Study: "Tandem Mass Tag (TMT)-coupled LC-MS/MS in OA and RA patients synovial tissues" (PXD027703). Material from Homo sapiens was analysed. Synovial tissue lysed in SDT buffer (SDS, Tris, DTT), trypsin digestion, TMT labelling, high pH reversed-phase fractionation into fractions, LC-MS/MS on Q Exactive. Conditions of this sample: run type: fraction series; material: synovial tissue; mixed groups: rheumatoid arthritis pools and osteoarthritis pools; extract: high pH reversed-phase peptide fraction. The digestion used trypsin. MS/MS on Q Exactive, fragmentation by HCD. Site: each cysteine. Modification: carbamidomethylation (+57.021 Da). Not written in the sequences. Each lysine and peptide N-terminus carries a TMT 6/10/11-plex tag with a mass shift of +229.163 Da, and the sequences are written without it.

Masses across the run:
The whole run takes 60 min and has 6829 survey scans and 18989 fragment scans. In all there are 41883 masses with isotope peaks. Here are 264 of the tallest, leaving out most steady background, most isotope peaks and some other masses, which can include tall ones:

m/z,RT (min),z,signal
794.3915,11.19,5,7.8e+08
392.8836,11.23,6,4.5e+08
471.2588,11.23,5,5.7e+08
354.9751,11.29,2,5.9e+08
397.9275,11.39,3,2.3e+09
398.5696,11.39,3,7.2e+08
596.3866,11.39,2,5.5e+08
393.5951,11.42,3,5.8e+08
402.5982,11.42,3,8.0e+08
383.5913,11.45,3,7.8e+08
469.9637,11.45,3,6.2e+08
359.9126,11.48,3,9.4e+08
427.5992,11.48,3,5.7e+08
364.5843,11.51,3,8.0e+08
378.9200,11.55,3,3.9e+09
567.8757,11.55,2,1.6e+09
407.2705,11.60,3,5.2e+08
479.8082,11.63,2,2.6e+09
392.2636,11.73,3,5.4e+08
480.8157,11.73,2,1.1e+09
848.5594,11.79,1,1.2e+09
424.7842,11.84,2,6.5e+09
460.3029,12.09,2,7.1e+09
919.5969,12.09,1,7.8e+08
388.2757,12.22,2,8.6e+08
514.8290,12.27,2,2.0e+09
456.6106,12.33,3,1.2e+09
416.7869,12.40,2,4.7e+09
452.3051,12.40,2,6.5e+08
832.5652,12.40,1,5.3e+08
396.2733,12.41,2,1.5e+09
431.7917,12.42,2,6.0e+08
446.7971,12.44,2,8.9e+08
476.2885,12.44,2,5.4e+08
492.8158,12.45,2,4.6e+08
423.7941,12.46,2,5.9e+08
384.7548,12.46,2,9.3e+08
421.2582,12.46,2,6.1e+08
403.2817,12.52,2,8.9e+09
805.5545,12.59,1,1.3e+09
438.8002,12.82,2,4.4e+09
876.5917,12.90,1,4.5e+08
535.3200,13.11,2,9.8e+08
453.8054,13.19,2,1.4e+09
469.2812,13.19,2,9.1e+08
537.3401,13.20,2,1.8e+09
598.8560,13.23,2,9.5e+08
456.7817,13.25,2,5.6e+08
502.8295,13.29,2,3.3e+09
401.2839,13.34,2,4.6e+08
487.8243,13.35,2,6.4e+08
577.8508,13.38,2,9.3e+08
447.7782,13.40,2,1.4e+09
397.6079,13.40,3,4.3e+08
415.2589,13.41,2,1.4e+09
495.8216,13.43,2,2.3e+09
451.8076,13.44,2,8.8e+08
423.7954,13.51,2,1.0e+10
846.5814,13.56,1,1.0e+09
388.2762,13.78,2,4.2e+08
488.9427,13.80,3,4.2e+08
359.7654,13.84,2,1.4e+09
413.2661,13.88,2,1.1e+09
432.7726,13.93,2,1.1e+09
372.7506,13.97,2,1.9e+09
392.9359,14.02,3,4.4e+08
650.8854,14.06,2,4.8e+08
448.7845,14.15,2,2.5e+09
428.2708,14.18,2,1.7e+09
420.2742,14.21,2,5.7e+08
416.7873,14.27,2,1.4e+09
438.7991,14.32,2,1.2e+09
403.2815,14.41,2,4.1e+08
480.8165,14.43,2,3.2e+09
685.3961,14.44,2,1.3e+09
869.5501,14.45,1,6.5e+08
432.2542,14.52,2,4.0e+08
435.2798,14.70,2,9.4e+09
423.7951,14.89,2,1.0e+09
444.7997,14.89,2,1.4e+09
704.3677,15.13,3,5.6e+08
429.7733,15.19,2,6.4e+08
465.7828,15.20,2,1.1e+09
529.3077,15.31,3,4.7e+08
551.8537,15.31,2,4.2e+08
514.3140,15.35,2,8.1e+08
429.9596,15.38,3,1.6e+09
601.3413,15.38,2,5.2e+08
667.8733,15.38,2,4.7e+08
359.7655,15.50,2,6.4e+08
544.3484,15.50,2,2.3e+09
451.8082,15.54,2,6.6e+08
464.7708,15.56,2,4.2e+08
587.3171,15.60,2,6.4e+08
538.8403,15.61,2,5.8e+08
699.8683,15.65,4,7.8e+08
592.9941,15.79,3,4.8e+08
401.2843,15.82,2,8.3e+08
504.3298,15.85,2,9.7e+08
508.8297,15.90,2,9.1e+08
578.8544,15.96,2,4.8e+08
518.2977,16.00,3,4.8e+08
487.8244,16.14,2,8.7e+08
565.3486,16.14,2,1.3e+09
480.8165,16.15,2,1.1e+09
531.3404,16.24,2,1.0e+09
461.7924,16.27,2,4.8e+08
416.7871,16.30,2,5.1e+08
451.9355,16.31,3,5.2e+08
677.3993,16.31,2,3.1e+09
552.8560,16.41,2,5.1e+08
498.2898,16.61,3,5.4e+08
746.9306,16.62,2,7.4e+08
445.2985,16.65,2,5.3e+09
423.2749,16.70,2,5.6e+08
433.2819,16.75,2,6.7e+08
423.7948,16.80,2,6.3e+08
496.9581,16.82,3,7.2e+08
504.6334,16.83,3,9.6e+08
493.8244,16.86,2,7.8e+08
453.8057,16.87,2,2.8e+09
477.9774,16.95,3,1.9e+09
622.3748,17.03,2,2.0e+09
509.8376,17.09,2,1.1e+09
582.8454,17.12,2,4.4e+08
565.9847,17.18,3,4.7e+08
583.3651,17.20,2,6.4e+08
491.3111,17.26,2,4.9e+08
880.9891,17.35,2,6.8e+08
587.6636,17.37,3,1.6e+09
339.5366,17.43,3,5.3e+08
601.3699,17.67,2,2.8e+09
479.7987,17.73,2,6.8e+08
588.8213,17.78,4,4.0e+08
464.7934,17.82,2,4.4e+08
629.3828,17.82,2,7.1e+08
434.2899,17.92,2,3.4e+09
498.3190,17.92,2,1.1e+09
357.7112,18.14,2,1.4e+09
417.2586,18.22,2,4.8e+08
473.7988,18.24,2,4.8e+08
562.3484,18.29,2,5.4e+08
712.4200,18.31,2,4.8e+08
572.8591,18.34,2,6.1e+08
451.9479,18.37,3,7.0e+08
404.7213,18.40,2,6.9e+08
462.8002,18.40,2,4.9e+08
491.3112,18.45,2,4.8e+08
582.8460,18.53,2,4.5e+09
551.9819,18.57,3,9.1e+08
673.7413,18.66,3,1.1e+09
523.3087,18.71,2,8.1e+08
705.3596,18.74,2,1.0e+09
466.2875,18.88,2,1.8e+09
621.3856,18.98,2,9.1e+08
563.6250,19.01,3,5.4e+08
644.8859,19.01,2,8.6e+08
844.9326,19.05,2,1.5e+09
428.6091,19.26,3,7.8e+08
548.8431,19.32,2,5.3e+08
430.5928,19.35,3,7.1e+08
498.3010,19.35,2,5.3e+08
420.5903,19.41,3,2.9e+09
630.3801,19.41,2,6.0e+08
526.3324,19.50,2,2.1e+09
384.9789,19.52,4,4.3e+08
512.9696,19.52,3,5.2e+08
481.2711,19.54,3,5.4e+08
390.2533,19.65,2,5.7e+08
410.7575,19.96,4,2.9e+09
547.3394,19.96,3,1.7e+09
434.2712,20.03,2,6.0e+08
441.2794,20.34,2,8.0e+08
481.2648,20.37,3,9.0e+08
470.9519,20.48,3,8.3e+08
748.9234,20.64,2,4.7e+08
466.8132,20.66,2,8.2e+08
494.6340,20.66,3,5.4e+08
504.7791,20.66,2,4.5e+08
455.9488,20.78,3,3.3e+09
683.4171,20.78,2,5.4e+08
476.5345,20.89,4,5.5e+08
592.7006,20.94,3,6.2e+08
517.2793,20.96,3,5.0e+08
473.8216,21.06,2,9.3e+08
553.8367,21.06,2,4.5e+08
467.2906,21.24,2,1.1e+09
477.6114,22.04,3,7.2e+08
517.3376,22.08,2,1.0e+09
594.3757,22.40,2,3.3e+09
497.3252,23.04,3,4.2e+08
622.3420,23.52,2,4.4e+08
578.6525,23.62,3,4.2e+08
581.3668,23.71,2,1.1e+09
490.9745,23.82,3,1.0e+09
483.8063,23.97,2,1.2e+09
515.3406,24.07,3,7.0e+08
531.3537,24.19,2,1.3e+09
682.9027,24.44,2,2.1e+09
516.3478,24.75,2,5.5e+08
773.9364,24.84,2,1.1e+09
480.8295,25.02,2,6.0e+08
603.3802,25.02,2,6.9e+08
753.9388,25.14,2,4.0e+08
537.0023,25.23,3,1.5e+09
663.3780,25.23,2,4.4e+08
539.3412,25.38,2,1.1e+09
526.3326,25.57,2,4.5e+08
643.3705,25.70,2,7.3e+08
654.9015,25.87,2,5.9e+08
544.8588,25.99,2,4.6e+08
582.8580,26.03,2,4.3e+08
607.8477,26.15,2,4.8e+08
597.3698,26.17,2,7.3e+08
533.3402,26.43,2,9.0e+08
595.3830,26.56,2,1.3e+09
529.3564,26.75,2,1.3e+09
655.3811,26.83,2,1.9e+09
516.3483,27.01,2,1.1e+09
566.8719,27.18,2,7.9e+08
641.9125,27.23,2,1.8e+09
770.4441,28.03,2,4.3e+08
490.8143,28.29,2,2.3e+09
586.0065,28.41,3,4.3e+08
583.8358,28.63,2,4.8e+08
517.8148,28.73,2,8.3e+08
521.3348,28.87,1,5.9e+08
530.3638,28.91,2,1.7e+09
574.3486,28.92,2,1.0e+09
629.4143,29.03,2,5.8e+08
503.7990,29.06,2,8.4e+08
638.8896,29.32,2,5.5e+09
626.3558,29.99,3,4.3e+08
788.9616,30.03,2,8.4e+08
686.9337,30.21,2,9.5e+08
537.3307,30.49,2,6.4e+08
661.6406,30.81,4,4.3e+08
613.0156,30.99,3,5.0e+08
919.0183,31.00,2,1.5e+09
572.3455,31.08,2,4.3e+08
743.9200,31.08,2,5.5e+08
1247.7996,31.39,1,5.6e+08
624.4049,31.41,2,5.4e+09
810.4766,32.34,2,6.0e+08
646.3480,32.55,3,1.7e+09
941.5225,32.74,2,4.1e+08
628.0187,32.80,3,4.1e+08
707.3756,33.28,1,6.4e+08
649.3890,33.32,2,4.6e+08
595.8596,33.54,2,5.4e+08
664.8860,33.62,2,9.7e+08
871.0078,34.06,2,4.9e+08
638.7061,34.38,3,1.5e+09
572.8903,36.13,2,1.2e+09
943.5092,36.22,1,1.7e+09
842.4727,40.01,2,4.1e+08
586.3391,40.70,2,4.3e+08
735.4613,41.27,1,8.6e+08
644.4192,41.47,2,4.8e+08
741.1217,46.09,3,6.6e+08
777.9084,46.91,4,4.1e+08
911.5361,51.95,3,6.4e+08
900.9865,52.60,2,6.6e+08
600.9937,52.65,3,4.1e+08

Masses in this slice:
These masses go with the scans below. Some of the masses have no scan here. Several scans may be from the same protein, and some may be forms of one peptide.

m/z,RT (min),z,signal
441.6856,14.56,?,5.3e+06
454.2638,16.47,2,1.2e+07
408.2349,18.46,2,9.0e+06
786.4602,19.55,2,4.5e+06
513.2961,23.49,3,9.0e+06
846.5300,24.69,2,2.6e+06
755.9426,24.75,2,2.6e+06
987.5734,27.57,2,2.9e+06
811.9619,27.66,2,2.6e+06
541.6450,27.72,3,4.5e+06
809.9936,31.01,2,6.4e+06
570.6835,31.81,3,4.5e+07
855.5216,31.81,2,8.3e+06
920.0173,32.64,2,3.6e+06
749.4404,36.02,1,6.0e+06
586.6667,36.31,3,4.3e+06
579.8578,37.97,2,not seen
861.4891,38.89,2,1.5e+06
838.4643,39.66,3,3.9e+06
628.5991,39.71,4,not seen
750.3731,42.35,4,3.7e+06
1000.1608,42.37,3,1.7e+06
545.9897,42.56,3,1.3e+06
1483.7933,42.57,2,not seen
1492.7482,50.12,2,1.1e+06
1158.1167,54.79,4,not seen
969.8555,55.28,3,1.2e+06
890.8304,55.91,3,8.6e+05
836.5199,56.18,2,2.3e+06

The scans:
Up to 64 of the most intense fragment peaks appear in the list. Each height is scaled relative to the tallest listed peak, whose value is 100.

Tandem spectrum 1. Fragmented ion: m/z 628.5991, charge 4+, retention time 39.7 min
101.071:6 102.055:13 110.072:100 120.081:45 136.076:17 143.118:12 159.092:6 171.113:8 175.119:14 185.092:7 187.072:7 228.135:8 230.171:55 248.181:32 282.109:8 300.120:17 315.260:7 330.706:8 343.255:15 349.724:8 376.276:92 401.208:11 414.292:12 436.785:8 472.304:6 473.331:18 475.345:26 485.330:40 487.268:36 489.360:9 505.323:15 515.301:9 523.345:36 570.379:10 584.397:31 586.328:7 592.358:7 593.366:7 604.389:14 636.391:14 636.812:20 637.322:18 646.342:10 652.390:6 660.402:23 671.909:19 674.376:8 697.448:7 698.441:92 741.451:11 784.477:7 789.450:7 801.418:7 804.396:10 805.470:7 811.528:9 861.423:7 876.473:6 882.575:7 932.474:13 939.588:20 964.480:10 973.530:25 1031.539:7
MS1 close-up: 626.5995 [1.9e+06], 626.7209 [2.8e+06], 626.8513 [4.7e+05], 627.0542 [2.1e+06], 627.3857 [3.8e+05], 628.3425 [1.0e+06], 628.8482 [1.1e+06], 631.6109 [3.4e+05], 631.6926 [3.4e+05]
Peak annotations:
376.276 → y1 +K
523.345 → y2 +F
660.402 → y3 +H
330.706 → y3++
789.450 → y4 +E
876.473 → y5 +S
973.530 → y6 +P
487.268 → y6++
343.255 → b1 +I
414.292 → b2 +A
485.330 → b3 +A
584.397 → b4 +V
698.441 → b5 +N
811.528 → b6 +L
882.575 → b7 +A
939.588 → b8 +G
315.260 → a1
143.118 → internal AV-CO
171.113 → internal AV
185.092 → internal PS
187.072 → internal GE
228.135 → internal NL
282.109 → internal PSD-H2O
300.120 → internal PSD
102.055 → imm E
110.072 → imm H
120.081 → imm F
230.171 → cleaved tag
Sequence: IAAVNLAGIGEPSDPSEHFK selected as M+1
Confidence in the match: 99%
Lower-ranked matches: nothing close
Source protein: Myomesin-2 (MYOM2, P54296)

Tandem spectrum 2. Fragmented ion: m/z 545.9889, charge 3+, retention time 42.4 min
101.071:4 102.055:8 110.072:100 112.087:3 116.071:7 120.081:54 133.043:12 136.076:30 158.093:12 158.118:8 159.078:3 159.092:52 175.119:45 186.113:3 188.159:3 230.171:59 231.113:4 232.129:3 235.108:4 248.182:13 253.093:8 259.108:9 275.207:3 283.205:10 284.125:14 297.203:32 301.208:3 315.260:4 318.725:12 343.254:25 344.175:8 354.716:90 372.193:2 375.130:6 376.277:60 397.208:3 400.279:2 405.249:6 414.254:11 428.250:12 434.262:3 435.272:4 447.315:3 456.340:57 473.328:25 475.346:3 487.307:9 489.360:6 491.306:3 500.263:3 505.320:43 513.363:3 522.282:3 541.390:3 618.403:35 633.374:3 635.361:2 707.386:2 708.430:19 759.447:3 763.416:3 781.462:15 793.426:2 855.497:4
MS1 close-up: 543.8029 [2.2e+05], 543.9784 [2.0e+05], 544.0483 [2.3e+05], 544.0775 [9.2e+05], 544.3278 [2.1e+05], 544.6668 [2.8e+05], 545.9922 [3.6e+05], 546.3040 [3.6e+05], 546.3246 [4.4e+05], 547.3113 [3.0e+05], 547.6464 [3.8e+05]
Peak annotations:
376.277 → y1 +K
505.320 → y2 +E
618.403 → y3 +I
781.462 → y4 +Y
522.282 → y6++ +DF
343.254 → b1 +I
456.340 → b2 +L
297.203 → b3++ +H
708.430 → b4 +D
354.716 → b4++
855.497 → b5 +F
428.250 → b5++
487.307 → y2-H2O
315.260 → a1
253.093 → internal HD
102.055 → imm E
110.072 → imm H
120.081 → imm F
136.076 → imm Y
230.171 → cleaved tag
Sequence: ILHDFYIEK
Confidence in the match: 99%
Lower-ranked matches: nothing close
Source protein: RNA polymerase II-associated protein 3 (RPAP3, Q9H6T3)

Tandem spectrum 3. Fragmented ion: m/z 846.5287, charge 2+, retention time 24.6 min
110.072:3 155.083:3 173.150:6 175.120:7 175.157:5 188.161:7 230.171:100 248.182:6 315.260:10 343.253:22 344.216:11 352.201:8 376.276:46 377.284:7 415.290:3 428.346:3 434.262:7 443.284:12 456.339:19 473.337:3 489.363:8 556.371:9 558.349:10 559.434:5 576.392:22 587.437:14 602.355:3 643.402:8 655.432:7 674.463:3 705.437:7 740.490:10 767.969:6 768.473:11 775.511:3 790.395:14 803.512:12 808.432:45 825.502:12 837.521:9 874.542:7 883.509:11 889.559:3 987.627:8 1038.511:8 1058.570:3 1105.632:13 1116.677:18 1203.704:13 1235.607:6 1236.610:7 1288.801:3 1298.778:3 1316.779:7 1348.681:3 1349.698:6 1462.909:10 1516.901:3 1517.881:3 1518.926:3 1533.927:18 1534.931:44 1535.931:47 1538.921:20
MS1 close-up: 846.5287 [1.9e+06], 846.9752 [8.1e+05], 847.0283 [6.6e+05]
Peak annotations:
376.276 → y1 +K
489.363 → y2 +I
576.392 → y3 +S
705.437 → y4 +E
889.559 → y6 +AL
1105.632 → y8 +SE
587.437 → b1 +K
674.463 → b2 +S
803.512 → b3 +E
874.542 → b4 +A
987.627 → b5 +L
1116.677 → b6 +E
1203.704 → b7 +S
602.355 → b7++
1316.779 → b8 +I
344.216 → y4-H2O++
1298.778 → b8-H2O
559.434 → a1
775.511 → a3
1288.801 → a8
837.521 → prec-H2O++
230.171 → cleaved tag
Sequence: KSEALESIK
Confidence in the match: 99%
Lower-ranked matches: nothing close
Source protein: Early endosome antigen 1 (EEA1, Q15075)

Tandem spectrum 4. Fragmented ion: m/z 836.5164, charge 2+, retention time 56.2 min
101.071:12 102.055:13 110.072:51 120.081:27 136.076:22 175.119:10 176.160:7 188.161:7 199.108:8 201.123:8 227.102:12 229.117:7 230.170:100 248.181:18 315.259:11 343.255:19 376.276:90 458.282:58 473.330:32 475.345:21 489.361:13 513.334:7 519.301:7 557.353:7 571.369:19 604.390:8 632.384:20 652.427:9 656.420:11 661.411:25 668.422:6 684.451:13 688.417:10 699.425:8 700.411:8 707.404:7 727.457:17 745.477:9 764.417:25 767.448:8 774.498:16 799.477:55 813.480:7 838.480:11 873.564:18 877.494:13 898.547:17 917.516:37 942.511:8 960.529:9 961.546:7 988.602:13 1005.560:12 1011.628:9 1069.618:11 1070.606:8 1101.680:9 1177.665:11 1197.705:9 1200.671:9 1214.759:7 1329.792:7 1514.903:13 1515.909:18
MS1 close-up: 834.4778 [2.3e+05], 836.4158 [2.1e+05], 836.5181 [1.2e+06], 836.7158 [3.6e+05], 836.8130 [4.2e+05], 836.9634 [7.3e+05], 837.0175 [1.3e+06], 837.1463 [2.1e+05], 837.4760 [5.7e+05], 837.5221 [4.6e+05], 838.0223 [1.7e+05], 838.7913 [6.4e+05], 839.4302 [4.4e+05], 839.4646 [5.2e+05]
Peak annotations:
376.276 → y1 +K
475.345 → y2 +V
604.390 → y3 +E
661.411 → y4 +G
774.498 → y5 +L
873.564 → y6 +V
988.602 → y7 +D
1101.680 → y8 +L
1214.759 → y9 +I
1329.792 → y10 +D
343.255 → b1 +L
458.282 → b2 +D
571.369 → b3 +I
684.451 → b4 +L
799.477 → b5 +D
898.547 → b6 +V
1011.628 → b7 +L
1197.705 → b9 +GE
315.259 → a1
102.055 → imm E
230.170 → cleaved tag
Sequence: LDILDVLGEVK
Confidence in the match: 99%
Lower-ranked matches: nothing close
Source protein: Adenylosuccinate synthetase isozyme 1 (ADSS1, Q8N142)

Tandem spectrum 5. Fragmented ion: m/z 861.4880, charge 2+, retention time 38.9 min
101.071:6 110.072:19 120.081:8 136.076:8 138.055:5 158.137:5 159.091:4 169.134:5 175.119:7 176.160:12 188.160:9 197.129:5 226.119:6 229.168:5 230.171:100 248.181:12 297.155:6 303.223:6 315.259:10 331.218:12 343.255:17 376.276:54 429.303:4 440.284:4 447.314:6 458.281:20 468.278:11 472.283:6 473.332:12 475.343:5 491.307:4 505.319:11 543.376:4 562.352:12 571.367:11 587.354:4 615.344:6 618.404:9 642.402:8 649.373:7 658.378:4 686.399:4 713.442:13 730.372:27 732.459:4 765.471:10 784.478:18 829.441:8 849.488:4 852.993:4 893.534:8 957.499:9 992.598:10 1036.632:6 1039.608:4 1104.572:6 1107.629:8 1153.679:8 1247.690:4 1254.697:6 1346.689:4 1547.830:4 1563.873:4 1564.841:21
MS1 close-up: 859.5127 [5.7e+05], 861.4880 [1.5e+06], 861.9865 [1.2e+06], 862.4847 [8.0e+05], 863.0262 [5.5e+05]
Peak annotations:
376.276 → y1 +K
505.319 → y2 +E
618.404 → y3 +L
765.471 → y4 +F
893.534 → y5 +Q
992.598 → y6 +V
1107.629 → y7 +D
1254.697 → y8 +F
331.218 → b1 +T
468.278 → b2 +H
615.344 → b3 +F
730.372 → b4 +D
829.441 → b5 +V
957.499 → b6 +Q
1104.572 → b7 +F
1346.689 → b9 +LE
303.223 → a1
440.284 → a2
587.354 → a3
101.071 → imm Q
110.072 → imm H
120.081 → imm F
230.171 → cleaved tag
Sequence: THFDVQFLEK
Confidence in the match: 99%
Lower-ranked matches: nothing close
Source protein: Myomesin-2 (MYOM2, P54296)

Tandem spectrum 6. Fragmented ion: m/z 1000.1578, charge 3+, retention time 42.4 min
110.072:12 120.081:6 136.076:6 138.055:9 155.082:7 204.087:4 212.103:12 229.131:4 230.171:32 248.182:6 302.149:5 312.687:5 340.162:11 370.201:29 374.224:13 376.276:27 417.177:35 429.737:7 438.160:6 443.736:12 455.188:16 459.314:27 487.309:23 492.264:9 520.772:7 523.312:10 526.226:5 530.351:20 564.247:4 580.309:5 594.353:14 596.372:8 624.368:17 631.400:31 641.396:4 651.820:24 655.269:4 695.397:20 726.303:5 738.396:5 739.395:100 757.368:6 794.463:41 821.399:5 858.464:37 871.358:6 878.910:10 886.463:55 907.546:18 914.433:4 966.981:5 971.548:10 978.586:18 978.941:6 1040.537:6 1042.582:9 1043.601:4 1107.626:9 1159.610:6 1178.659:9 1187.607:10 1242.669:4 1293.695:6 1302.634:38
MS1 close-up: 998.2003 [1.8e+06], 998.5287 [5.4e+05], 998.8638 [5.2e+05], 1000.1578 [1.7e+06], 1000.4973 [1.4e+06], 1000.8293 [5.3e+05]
Peak annotations:
376.276 → y1 +K
523.312 → y2 +M[+15.9949]
594.353 → y3 +A
695.397 → y4 +T
858.464 → y5 +Y
429.737 → y5++
971.548 → y6 +L
1042.582 → y7 +A
1242.669 → y9 +AE
374.224 → b2 +GS
487.309 → b3 +I
624.368 → b4 +H
312.687 → b4++
739.395 → b5 +D
370.201 → b5++
886.463 → b6 +F
443.736 → b6++
492.264 → b7++ +P
1040.537 → b8 +G
520.772 → b8++
1187.607 → b9 +F
1302.634 → b10 +D
651.820 → b10++
757.368 → b12++ +PN
821.399 → b13++ +Q
878.910 → b14++ +D
914.433 → b15++ +A
530.351 → y3-CH4SO
631.400 → y4-CH4SO
794.463 → y5-CH4SO
907.546 → y6-CH4SO
978.586 → y7-CH4SO
1107.626 → y8-CH4SO
1178.659 → y9-CH4SO
1293.695 → y10-CH4SO
459.314 → a3
596.372 → a4
1159.610 → a9
155.082 → internal PG
212.103 → internal PN
302.149 → internal FPG
340.162 → internal PNQ
417.177 → internal DFPG
455.188 → internal DPNQ
526.226 → internal PNQDA
655.269 → internal PNQDAE
110.072 → imm H
120.081 → imm F
136.076 → imm Y
230.171 → cleaved tag
Sequence: GSIHDFPGFDPNQDAEALYTAM[+15.9949]K
Confidence in the match: 99%
Lower-ranked matches: nothing close
Source protein: Annexin A6 (ANXA6, P08133)

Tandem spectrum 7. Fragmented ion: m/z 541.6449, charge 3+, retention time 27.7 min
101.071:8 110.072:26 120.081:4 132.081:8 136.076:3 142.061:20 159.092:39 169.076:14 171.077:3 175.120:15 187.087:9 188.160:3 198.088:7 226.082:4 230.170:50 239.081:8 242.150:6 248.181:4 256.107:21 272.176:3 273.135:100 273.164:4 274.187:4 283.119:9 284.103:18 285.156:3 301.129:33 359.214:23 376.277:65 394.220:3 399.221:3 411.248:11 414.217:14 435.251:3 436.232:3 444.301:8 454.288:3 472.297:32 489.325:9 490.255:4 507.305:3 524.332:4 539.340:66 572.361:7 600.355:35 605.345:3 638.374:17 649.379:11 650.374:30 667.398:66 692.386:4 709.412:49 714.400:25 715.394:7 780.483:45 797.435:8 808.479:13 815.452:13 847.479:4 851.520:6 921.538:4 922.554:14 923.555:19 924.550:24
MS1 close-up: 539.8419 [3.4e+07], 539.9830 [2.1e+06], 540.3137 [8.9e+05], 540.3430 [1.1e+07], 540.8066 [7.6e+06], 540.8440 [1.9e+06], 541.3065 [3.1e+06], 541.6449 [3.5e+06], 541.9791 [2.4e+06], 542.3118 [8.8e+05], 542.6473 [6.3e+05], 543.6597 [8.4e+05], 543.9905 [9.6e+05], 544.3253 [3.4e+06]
Peak annotations:
175.120 → y1 +R
274.187 → y2 +V
411.248 → y3 +H
524.332 → y4 +L
638.374 → y5 +N
709.412 → y6 +A
808.479 → y7 +V
359.214 → b1 +E
472.297 → b2 +L
600.355 → b3 +Q
714.400 → b4 +N
815.452 → b5 +T
394.220 → y3-NH3
507.305 → y4-NH3
692.386 → y6-NH3
454.288 → b2-H2O
797.435 → b5-H2O
444.301 → a2
572.361 → a3
285.156 → internal VAN
436.232 → internal ANLH
101.071 → imm Q
110.072 → imm H
230.170 → cleaved tag
Sequence: ELQNTVANLHVR
Confidence in the match: 99%
Lower-ranked matches: nothing close
Source protein: Secretory carrier-associated membrane protein 2 (SCAMP2, O15127)

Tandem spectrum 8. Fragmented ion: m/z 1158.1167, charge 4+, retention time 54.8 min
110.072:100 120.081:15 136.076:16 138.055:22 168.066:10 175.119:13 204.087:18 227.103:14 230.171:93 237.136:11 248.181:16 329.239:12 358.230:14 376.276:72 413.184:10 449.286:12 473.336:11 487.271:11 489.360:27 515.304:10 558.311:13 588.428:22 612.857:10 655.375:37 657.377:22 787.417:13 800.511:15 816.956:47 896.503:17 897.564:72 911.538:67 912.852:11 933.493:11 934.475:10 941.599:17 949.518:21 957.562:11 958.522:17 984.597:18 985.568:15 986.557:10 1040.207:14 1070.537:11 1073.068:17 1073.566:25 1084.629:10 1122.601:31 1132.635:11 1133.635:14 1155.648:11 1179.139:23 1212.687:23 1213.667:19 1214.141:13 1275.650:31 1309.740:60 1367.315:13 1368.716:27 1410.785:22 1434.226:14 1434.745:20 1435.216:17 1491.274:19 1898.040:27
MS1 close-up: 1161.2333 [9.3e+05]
Peak annotations:
376.276 → y1 +K
489.360 → y2 +L
588.428 → y3 +V
800.511 → y5 +PD
897.564 → y6 +P
449.286 → y6++
984.597 → y7 +S
1212.687 → y9 +PM
1309.740 → y10 +P
655.375 → y10++
1410.785 → y11 +T
358.230 → b1 +Q
487.271 → b2 +E
558.311 → b3 +A
657.377 → b4 +V
933.493 → b6 +FE
1275.650 → b9 +NLD
816.956 → b10++ +K
958.522 → b13++ +PGE
1073.068 → b15++ +TQ
1122.601 → b16++ +V
1179.139 → b17++ +I
1368.716 → b20++ +SYE
1434.226 → b21++ +M
787.417 → b5-NH3
949.518 → b13-H2O++
1213.667 → b18-H2O++
1214.141 → b18-NH3++
237.136 → internal HV
413.184 → internal PPMS
110.072 → imm H
120.081 → imm F
136.076 → imm Y
230.171 → cleaved tag
1073.566 → b15++ 13C
Sequence: QEAVFENLDKPGETQVISYEMLHVTPPMSPPDVLK selected as M+3
Confidence in the match: 99%
Lower-ranked matches: nothing close
Source protein: Sulfide:quinone oxidoreductase, mitochondrial (SQOR, Q9Y6N5)

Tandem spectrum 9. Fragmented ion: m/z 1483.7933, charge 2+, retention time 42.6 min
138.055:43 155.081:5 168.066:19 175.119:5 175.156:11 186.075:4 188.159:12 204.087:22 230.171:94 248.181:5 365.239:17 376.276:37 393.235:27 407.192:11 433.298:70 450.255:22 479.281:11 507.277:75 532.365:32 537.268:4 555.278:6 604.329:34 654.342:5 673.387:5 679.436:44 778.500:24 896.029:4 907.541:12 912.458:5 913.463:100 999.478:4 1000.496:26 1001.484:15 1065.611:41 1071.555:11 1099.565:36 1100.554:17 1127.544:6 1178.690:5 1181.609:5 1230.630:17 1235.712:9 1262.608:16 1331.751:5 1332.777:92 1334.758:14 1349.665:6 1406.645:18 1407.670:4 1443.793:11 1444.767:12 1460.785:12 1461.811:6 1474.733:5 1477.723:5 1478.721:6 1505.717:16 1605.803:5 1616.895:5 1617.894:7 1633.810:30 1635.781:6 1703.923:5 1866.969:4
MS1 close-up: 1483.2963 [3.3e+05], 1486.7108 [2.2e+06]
Peak annotations:
376.276 → y1 +K
433.298 → y2 +G
532.365 → y3 +V
679.436 → y4 +F
778.500 → y5 +V
907.541 → y6 +E
1065.611 → y8 +GT
1178.690 → y9 +I
1235.712 → y10 +G
1332.777 → y11 +P
393.235 → b1 +Y
450.255 → b2 +G
507.277 → b3 +G
604.329 → b4 +P
913.463 → b7 +PPD
1000.496 → b8 +S
1099.565 → b9 +V
1262.608 → b10 +Y
1349.665 → b11 +S
1633.810 → b14 +GVQ
1443.793 → y12-NH3
365.239 → a1
479.281 → a3
1605.803 → a14
155.081 → internal GP
407.192 → internal PPPD
555.278 → internal PGIGTE
230.171 → cleaved tag
Sequence: YGGPPPDSVYSGVQPGIGTEVFVGK selected as M+1
Confidence in the match: 98%
Lower-ranked matches: nothing close
Source protein: Heterogeneous nuclear ribonucleoprotein R (HNRNPR, O43390)

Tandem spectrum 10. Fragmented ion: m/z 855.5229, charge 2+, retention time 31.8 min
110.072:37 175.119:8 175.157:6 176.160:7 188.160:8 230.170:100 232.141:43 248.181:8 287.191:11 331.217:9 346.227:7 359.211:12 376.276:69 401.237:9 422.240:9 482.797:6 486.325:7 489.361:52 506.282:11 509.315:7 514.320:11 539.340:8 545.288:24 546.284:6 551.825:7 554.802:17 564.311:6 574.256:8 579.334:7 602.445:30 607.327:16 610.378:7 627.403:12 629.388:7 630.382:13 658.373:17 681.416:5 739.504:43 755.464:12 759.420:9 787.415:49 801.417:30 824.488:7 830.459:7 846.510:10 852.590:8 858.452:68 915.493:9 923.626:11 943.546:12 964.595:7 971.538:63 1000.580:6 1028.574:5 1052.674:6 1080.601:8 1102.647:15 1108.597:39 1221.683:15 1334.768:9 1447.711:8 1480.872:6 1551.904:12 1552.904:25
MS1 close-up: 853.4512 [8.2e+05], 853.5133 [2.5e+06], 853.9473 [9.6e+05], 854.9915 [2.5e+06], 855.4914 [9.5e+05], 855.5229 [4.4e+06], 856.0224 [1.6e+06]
Peak annotations:
376.276 → y1 +K
489.361 → y2 +I
602.445 → y3 +I
739.504 → y4 +H
852.590 → y5 +I
923.626 → y6 +A
1052.674 → y7 +E
287.191 → b1 +G
545.288 → b4 +SGN
658.373 → b5 +L
787.415 → b6 +E
858.452 → b7 +A
971.538 → b8 +I
1108.597 → b9 +H
554.802 → b9++
1221.683 → b10 +I
1334.768 → b11 +I
546.284 → b9-NH3++
346.227 → a2
630.382 → a5
759.420 → a6
830.459 → a7
943.546 → a8
1080.601 → a9
846.510 → prec-H2O++
110.072 → imm H
230.170 → cleaved tag
Sequence: GSGNLEAIHIIK
Confidence in the match: 99%
Lower-ranked matches: nothing close
Source protein: T-complex protein 1 subunit beta (CCT2, P78371)

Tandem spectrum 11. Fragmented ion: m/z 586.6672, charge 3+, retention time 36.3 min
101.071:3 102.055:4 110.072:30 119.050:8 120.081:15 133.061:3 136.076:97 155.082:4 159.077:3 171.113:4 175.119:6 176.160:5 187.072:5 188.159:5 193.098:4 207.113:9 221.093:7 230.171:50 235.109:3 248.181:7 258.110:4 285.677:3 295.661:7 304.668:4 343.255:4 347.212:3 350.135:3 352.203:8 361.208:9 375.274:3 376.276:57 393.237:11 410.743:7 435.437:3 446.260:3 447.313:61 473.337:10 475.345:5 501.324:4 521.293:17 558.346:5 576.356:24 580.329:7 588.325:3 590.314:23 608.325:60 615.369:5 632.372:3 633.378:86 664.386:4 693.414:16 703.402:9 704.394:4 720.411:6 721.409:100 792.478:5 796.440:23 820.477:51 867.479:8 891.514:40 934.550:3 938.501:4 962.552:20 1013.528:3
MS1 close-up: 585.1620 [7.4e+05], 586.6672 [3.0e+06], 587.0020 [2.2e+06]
Peak annotations:
376.276 → y1 +K
447.313 → y2 +A
576.356 → y3 +E
633.378 → y4 +G
796.440 → y5 +Y
867.479 → y6 +A
393.237 → b1 +Y
521.293 → b2 +Q
608.325 → b3 +S
721.409 → b4 +L
820.477 → b5 +V
891.514 → b6 +A
962.552 → b7 +A
558.346 → y3-H2O
615.369 → y4-H2O
590.314 → b3-H2O
703.402 → b4-H2O
580.329 → a3
693.414 → a4
792.478 → a5
159.077 → internal GE-CO
171.113 → internal VA
187.072 → internal GE
193.098 → internal YG-CO
207.113 → internal AY-CO
221.093 → internal YG
235.109 → internal AY
258.110 → internal GEA
350.135 → internal YGE
101.071 → imm Q
102.055 → imm E
136.076 → imm Y
230.171 → cleaved tag
Sequence: YQSLVAAYGEAK
Confidence in the match: 99%
Lower-ranked matches: nothing close
Source protein: Myomesin-2 (MYOM2, P54296)

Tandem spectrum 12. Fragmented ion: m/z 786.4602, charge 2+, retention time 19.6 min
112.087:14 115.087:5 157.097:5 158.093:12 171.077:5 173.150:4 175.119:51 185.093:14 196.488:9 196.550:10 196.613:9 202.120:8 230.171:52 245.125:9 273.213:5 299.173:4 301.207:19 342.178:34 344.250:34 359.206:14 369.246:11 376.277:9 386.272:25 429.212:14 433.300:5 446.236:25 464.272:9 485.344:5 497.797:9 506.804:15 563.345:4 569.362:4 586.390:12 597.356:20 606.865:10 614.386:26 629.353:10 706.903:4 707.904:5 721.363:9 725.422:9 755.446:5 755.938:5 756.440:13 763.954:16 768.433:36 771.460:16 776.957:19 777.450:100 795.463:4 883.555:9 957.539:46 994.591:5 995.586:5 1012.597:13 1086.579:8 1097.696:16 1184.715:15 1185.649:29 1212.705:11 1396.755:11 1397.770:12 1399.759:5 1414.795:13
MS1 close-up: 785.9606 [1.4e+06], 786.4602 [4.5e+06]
Peak annotations: nothing assigned
Sequence: not identified

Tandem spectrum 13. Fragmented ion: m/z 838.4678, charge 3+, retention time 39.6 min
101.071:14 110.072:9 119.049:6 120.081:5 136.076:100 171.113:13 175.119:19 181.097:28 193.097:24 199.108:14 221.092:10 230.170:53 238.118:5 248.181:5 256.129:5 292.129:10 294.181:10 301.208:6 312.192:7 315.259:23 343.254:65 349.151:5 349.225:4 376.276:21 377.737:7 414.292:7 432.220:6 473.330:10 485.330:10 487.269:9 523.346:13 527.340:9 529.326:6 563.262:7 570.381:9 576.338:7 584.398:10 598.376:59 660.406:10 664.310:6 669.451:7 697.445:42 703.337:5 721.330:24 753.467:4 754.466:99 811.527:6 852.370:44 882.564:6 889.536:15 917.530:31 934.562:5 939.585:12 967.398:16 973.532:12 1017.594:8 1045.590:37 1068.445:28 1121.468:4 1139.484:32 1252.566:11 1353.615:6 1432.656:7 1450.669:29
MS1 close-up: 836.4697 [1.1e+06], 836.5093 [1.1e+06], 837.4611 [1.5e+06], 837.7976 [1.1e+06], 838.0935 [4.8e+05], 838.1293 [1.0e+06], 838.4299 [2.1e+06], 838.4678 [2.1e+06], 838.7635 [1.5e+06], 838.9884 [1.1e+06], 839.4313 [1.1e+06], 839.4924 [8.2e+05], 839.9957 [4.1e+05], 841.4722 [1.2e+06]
Peak annotations:
376.276 → y1 +K
523.346 → y2 +F
660.406 → y3 +H
973.532 → y6 +PSE
487.269 → y6++
343.254 → b1 +I
414.292 → b2 +A
485.330 → b3 +A
584.398 → b4 +V
811.527 → b6 +NL
882.564 → b7 +A
939.585 → b8 +G
315.259 → a1
110.072 → imm H
120.081 → imm F
230.170 → cleaved tag
Sequence: IAAVNLAGIGEPSDPSEHFK selected as M+3
Confidence in the match: 99%
Lower-ranked matches: nothing close
Source protein: Myomesin-2 (MYOM2, P54296)

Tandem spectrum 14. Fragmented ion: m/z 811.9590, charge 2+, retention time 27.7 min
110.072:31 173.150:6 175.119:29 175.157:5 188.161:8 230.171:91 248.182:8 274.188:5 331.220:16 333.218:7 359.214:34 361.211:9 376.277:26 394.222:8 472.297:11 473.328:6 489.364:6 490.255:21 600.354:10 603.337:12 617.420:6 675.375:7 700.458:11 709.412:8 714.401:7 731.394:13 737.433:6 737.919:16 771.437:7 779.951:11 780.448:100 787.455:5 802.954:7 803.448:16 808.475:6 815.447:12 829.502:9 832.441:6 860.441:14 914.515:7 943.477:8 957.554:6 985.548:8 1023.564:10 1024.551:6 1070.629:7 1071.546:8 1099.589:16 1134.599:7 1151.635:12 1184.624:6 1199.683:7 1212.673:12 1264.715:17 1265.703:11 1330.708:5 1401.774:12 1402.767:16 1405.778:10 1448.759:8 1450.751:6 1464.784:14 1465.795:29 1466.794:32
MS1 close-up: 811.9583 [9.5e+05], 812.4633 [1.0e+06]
The same neutral mass as scan 7, in a different charge state and at about the same time. Shared peaks include scan 7's b2, b3, b4, b5, y1, y2, y6 and y7.
Peak annotations:
175.119 → y1 +R
274.188 → y2 +V
709.412 → y6
808.475 → y7 +V
1023.564 → y9 +NT
1151.635 → y10 +Q
1264.715 → y11 +L
359.214 → b1 +E
472.297 → b2 +L
600.354 → b3 +Q
714.401 → b4 +N
815.447 → b5 +T
914.515 → b6 +V
985.548 → b7 +A
1099.589 → b8 +N
1212.673 → b9 +L
675.375 → b10++ +H
394.222 → y3-NH3
1134.599 → y10-NH3
331.220 → a1
787.455 → a5
957.554 → a7
802.954 → prec-H2O++
803.448 → prec-NH3++
110.072 → imm H
230.171 → cleaved tag
Sequence: ELQNTVANLHVR
Confidence in the match: 90%
Lower-ranked matches: nothing close
Source protein: Secretory carrier-associated membrane protein 2 (SCAMP2, O15127)

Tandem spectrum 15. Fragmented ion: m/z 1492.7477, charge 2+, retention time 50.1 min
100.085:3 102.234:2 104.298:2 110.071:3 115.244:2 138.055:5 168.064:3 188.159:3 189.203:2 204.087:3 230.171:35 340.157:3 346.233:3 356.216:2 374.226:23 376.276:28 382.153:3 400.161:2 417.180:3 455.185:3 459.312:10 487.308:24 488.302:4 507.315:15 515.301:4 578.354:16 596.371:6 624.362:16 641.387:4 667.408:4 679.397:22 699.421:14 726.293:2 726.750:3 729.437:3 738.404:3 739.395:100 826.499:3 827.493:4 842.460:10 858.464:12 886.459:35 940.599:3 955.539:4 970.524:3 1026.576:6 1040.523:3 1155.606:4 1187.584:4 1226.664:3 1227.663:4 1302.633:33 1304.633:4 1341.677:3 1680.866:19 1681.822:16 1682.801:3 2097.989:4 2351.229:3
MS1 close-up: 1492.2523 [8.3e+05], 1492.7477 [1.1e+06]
Peak annotations:
376.276 → y1 +K
507.315 → y2 +M
578.354 → y3 +A
679.397 → y4 +T
842.460 → y5 +Y
955.539 → y6 +L
1026.576 → y7 +A
1155.606 → y8 +E
1226.664 → y9 +A
1341.677 → y10 +D
1680.866 → y13 +PNQ
374.226 → b2 +GS
487.308 → b3 +I
624.362 → b4 +H
739.395 → b5 +D
886.459 → b6 +F
1040.523 → b8 +PG
1187.584 → b9 +F
1302.633 → b10 +D
356.216 → b2-H2O
346.233 → a2
459.312 → a3
596.371 → a4
858.464 → a6
400.161 → internal HDF
455.185 → internal DPNQ
110.071 → imm H
230.171 → cleaved tag
1227.663 → y9 13C
Sequence: GSIHDFPGFDPNQDAEALYTAMK selected as M+2
Confidence in the match: 65%
Lower-ranked matches: GSIHDFPGFDPN[+0.9840]QDAEALYTAMK selected as M+1 - 20%; GSIHDFPGFDPNQ[+0.9840]DAEALYTAMK selected as M+1 - 15%
Source protein: Annexin A6 (ANXA6, P08133)

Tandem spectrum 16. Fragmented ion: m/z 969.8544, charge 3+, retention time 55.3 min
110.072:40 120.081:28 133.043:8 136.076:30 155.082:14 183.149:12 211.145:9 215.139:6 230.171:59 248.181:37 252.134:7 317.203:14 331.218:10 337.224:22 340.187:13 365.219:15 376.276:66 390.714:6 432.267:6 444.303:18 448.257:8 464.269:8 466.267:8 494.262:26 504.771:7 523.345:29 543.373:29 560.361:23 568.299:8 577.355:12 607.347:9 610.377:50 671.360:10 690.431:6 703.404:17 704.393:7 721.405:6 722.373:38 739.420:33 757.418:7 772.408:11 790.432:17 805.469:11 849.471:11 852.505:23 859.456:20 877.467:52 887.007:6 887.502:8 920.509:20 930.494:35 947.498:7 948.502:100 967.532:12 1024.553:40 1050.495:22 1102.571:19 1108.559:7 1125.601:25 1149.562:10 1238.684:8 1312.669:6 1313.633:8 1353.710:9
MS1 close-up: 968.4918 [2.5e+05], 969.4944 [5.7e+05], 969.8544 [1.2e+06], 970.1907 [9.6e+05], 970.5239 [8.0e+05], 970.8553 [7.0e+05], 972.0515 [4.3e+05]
Peak annotations:
376.276 → y1 +K
523.345 → y2 +F
610.377 → y3 +S
739.420 → y4 +E
852.505 → y5 +L
967.532 → y6 +D
1024.553 → y7 +G
1125.601 → y8 +T
1238.684 → y9 +L
1353.710 → y10 +D
331.218 → b1 +T
444.303 → b2 +L
543.373 → b3 +V
703.404 → b4 +C
790.432 → b5 +S
877.467 → b6 +S
948.502 → b7 +A
1102.571 → b9 +PG
721.405 → y4-H2O
859.456 → b6-H2O
930.494 → b7-H2O
849.471 → a6
920.509 → a7
155.082 → internal PG
183.149 → internal PL-CO
211.145 → internal PL
215.139 → internal LT
252.134 → internal PGP
340.187 → internal PLE
365.219 → internal PGPL
494.262 → internal PGPLE
568.299 → internal PLELD
607.347 → internal PGPLEL
120.081 → imm F
133.043 → imm C(cam)
230.171 → cleaved tag
Sequence: TLVCSSAPGPLELDLTGDLESFK
Confidence in the match: 99%
Lower-ranked matches: nothing close
Source protein: Rho GDP-dissociation inhibitor 1 (ARHGDIA, P52565)

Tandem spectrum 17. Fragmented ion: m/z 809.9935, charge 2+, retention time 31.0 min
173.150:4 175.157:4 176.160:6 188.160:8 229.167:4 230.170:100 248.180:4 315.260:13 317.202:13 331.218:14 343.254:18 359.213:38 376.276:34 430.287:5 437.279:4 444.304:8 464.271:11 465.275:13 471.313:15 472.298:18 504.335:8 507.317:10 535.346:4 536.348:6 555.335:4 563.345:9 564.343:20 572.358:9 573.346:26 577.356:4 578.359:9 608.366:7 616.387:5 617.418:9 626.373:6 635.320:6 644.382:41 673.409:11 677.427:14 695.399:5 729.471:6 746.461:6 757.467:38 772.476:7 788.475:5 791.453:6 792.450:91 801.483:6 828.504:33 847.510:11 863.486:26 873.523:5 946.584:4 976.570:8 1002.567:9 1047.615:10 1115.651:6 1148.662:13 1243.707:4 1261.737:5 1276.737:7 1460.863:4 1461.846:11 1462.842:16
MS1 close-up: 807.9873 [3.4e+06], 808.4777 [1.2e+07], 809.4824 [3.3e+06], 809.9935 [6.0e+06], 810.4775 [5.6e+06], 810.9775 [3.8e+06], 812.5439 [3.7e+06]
Peak annotations:
376.276 → y1 +K
504.335 → y2 +Q
617.418 → y3 +L
746.461 → y4 +E
847.510 → y5 +T
946.584 → y6 +V
1047.615 → y7 +T
1148.662 → y8 +T
1276.737 → y9 +Q
343.254 → b1 +I
471.313 → b2 +Q
572.358 → b3 +T
673.409 → b4 +T
772.476 → b5 +V
873.523 → b6 +T
1002.567 → b7 +E
1115.651 → b8 +L
1243.707 → b9 +Q
465.275 → y6-NH3++
555.335 → b3-NH3
315.260 → a1
801.483 → prec-NH3++
230.170 → cleaved tag
Sequence: IQTTVTELQK
Confidence in the match: 99%
Lower-ranked matches: nothing close
Source protein: Early endosome antigen 1 (EEA1, Q15075)

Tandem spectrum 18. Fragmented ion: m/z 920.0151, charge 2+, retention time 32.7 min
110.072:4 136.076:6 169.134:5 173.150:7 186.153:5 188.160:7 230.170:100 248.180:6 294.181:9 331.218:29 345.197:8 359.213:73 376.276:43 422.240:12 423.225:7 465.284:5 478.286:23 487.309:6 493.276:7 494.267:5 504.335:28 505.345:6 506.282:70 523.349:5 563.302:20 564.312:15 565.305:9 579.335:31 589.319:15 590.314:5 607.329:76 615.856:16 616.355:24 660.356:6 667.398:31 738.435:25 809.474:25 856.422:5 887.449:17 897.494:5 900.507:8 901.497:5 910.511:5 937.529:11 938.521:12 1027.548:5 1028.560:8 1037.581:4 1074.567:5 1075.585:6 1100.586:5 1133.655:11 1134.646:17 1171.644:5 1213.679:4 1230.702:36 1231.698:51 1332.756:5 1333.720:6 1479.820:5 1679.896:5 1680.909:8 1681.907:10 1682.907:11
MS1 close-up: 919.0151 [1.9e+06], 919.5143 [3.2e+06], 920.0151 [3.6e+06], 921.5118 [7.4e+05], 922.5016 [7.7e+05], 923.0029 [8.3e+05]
Peak annotations: nothing assigned
Sequence: unassigned

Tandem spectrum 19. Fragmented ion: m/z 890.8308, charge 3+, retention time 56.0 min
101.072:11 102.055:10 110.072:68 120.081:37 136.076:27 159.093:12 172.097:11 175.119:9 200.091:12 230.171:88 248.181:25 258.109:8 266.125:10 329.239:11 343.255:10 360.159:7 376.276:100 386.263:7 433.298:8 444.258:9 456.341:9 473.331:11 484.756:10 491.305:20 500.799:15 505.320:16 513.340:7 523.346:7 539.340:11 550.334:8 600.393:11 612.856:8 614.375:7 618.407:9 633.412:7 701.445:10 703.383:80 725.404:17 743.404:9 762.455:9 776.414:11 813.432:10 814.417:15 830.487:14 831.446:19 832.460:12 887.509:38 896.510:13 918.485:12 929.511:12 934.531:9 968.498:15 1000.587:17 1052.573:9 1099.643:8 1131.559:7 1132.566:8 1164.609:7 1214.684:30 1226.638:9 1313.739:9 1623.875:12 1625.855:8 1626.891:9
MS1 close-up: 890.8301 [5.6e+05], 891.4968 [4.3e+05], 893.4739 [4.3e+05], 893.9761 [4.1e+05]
Peak annotations:
376.276 → y1 +K
491.305 → y2 +D
703.383 → y4 +PD
831.446 → y5 +Q
968.498 → y6 +H
484.756 → y6++
1131.559 → y7 +Y
329.239 → b1 +V
600.393 → b4 +TGL
701.445 → b5 +T
830.487 → b6 +E
887.509 → b7 +G
1000.587 → b8 +L
1099.643 → b9 +V
1214.684 → b10 +D
1313.739 → b11 +V
813.432 → y5-H2O
814.417 → y5-NH3
1226.638 → y8-H2O
266.125 → internal HQ
101.072 → imm Q
102.055 → imm E
110.072 → imm H
136.076 → imm Y
230.171 → cleaved tag
1132.566 → y7 13C
Sequence: VTGLTEGLVDVILYHQPDDK
Confidence in the match: 99%
Lower-ranked matches: nothing close
Source protein: a variant or close relative of Heterogeneous nuclear ribonucleoprotein R (HNRNPR, O43390)

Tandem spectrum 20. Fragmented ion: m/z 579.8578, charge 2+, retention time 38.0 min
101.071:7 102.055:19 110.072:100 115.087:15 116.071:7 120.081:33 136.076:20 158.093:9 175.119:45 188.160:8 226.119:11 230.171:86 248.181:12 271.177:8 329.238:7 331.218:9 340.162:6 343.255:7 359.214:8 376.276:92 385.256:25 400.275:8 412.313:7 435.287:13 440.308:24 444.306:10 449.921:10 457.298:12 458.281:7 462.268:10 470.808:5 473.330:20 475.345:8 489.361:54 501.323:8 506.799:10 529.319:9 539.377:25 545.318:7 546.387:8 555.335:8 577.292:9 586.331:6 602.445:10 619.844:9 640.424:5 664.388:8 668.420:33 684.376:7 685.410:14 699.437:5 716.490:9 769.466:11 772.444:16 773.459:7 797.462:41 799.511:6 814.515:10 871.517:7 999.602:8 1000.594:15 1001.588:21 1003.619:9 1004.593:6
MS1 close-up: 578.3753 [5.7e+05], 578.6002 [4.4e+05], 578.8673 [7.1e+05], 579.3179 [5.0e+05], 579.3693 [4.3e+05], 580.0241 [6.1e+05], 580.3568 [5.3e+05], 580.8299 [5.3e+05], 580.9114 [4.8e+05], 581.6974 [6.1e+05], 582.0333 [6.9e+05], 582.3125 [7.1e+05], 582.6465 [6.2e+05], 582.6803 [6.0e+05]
Peak annotations:
175.119 → y1 +R
501.323 → y5
814.515 → y8 +SLL
545.318 → b3 +DSL
772.444 → b6 +LGG
871.517 → b7 +V
158.093 → y1-NH3
271.177 → y2-NH3
230.171 → cleaved tag
Sequence: DSLLGGVLR
Confidence in the match: 90%
Lower-ranked matches: nothing close
Source protein: Dedicator of cytokinesis protein 8 (DOCK8, Q8NF50)

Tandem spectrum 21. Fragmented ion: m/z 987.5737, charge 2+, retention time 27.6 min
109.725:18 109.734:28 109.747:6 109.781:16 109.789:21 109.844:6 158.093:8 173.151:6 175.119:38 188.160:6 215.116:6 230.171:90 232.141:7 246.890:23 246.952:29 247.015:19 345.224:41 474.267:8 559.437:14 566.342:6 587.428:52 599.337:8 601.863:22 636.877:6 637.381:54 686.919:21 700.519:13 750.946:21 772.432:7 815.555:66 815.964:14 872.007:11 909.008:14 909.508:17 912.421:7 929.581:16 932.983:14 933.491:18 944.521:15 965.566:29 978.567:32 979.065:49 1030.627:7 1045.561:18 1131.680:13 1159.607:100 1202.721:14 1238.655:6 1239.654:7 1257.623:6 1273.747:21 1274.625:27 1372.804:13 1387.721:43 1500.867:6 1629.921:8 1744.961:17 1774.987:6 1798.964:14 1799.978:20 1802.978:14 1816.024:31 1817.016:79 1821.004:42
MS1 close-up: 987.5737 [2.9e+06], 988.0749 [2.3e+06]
Peak annotations:
175.119 → y1 +R
232.141 → y2 +G
345.224 → y3 +L
474.267 → y4 +E
772.432 → y7 +AVQ
944.521 → y9 +TA
1045.561 → y10 +T
1159.607 → y11 +N
1274.625 → y12 +D
1387.721 → y13 +L
587.428 → b1 +K
700.519 → b2 +L
929.581 → b4 +DN
1030.627 → b5 +T
1131.680 → b6 +T
1202.721 → b7 +A
601.863 → b7++
1273.747 → b8 +A
637.381 → b8++
1372.804 → b9 +V
686.919 → b9++
1500.867 → b10 +Q
750.946 → b10++
1629.921 → b11 +E
872.007 → b12++ +L
158.093 → y1-NH3
215.116 → y2-NH3
1257.623 → y12-NH3
559.437 → a1
978.567 → prec-H2O++
979.065 → prec-NH3++
230.171 → cleaved tag
Sequence: KLDNTTAAVQELGR
Confidence in the match: 99%
Lower-ranked matches: nothing close
Source protein: Early endosome antigen 1 (EEA1, Q15075)

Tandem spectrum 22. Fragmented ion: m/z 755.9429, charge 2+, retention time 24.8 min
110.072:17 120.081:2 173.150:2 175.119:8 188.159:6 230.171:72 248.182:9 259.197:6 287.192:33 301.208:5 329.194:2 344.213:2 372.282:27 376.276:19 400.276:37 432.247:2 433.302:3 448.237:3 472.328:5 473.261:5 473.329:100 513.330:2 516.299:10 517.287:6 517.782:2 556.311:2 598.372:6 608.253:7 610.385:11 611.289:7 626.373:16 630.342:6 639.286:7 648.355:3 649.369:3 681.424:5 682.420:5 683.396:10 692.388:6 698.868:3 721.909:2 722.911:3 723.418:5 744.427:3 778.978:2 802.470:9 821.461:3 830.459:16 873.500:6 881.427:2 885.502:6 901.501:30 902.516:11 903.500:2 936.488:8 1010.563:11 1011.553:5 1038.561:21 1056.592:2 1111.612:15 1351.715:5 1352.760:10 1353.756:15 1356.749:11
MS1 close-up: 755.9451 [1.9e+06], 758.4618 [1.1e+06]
Peak annotations:
376.276 → y1 +K
473.329 → y2 +P
610.385 → y3 +H
681.424 → y4 +A
885.502 → y6 +GF
1111.612 → y8 +PE
556.311 → y8++
287.192 → b1 +G
400.276 → b2 +L
626.373 → b4 +PE
683.396 → b5 +G
830.459 → b6 +F
901.501 → b7 +A
1038.561 → b8 +H
259.197 → a1
372.282 → a2
802.470 → a6
873.500 → a7
1010.563 → a8
639.286 → internal PEGFAH
110.072 → imm H
120.081 → imm F
230.171 → cleaved tag
Sequence: GLPEGFAHPK
Confidence in the match: 99%
Lower-ranked matches: nothing close
Source protein: Sulfide:quinone oxidoreductase, mitochondrial (SQOR, Q9Y6N5)

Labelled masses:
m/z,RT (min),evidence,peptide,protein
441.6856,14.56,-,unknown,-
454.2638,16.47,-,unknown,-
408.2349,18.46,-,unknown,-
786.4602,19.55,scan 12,unknown,-
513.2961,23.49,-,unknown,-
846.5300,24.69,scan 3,KSEALESIK,EEA1
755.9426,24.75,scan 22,GLPEGFAHPK,SQOR
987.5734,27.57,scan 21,KLDNTTAAVQELGR,EEA1
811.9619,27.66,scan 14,ELQNTVANLHVR,SCAMP2
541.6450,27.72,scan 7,ELQNTVANLHVR,SCAMP2
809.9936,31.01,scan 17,IQTTVTELQK,EEA1
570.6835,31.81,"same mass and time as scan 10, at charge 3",GSGNLEAIHIIK,CCT2
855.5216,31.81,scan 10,GSGNLEAIHIIK,CCT2
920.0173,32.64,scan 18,unknown,-
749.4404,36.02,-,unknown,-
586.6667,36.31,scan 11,YQSLVAAYGEAK,MYOM2
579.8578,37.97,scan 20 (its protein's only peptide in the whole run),DSLLGGVLR,DOCK8 (rests on one peptide)
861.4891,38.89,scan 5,THFDVQFLEK,MYOM2
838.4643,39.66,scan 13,IAAVNLAGIGEPSDPSEHFK selected as M+3,MYOM2
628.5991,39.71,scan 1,IAAVNLAGIGEPSDPSEHFK selected as M+1,MYOM2
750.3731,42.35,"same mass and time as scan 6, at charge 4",GSIHDFPGFDPNQDAEALYTAM[+15.9949]K,ANXA6
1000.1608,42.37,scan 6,GSIHDFPGFDPNQDAEALYTAM[+15.9949]K,ANXA6
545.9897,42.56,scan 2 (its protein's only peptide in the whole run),ILHDFYIEK,RPAP3 (rests on one peptide)
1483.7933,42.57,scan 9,YGGPPPDSVYSGVQPGIGTEVFVGK selected as M+1,HNRNPR
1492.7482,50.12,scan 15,GSIHDFPGFDPNQDAEALYTAMK selected as M+2 (uncertain),ANXA6
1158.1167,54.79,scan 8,QEAVFENLDKPGETQVISYEMLHVTPPMSPPDVLK selected as M+3,SQOR
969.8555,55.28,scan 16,TLVCSSAPGPLELDLTGDLESFK,ARHGDIA
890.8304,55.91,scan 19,VTGLTEGLVDVILYHQPDDK,a variant or close relative of HNRNPR
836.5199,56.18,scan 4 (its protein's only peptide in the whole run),LDILDVLGEVK,ADSS1 (rests on one peptide)

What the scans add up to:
- Scans 1, 5, 11 and 13: 3 peptides of Myomesin-2 (MYOM2, P54296). These scans cover residues 89-100, 274-283 and 785-804 of its 1465 residues.
- Scans 3, 17 and 21: 3 peptides of Early endosome antigen 1 (EEA1, Q15075). These scans cover residues 791-799, 834-843 and 1319-1332 of its 1411 residues.
- Scans 8 and 22: 2 peptides of Sulfide:quinone oxidoreductase, mitochondrial (SQOR, Q9Y6N5). These scans cover residues 156-165 and 271-305 of its 450 residues.
- Scans 9 and 19: 2 peptides of Heterogeneous nuclear ribonucleoprotein R (HNRNPR, O43390) or of its close relatives.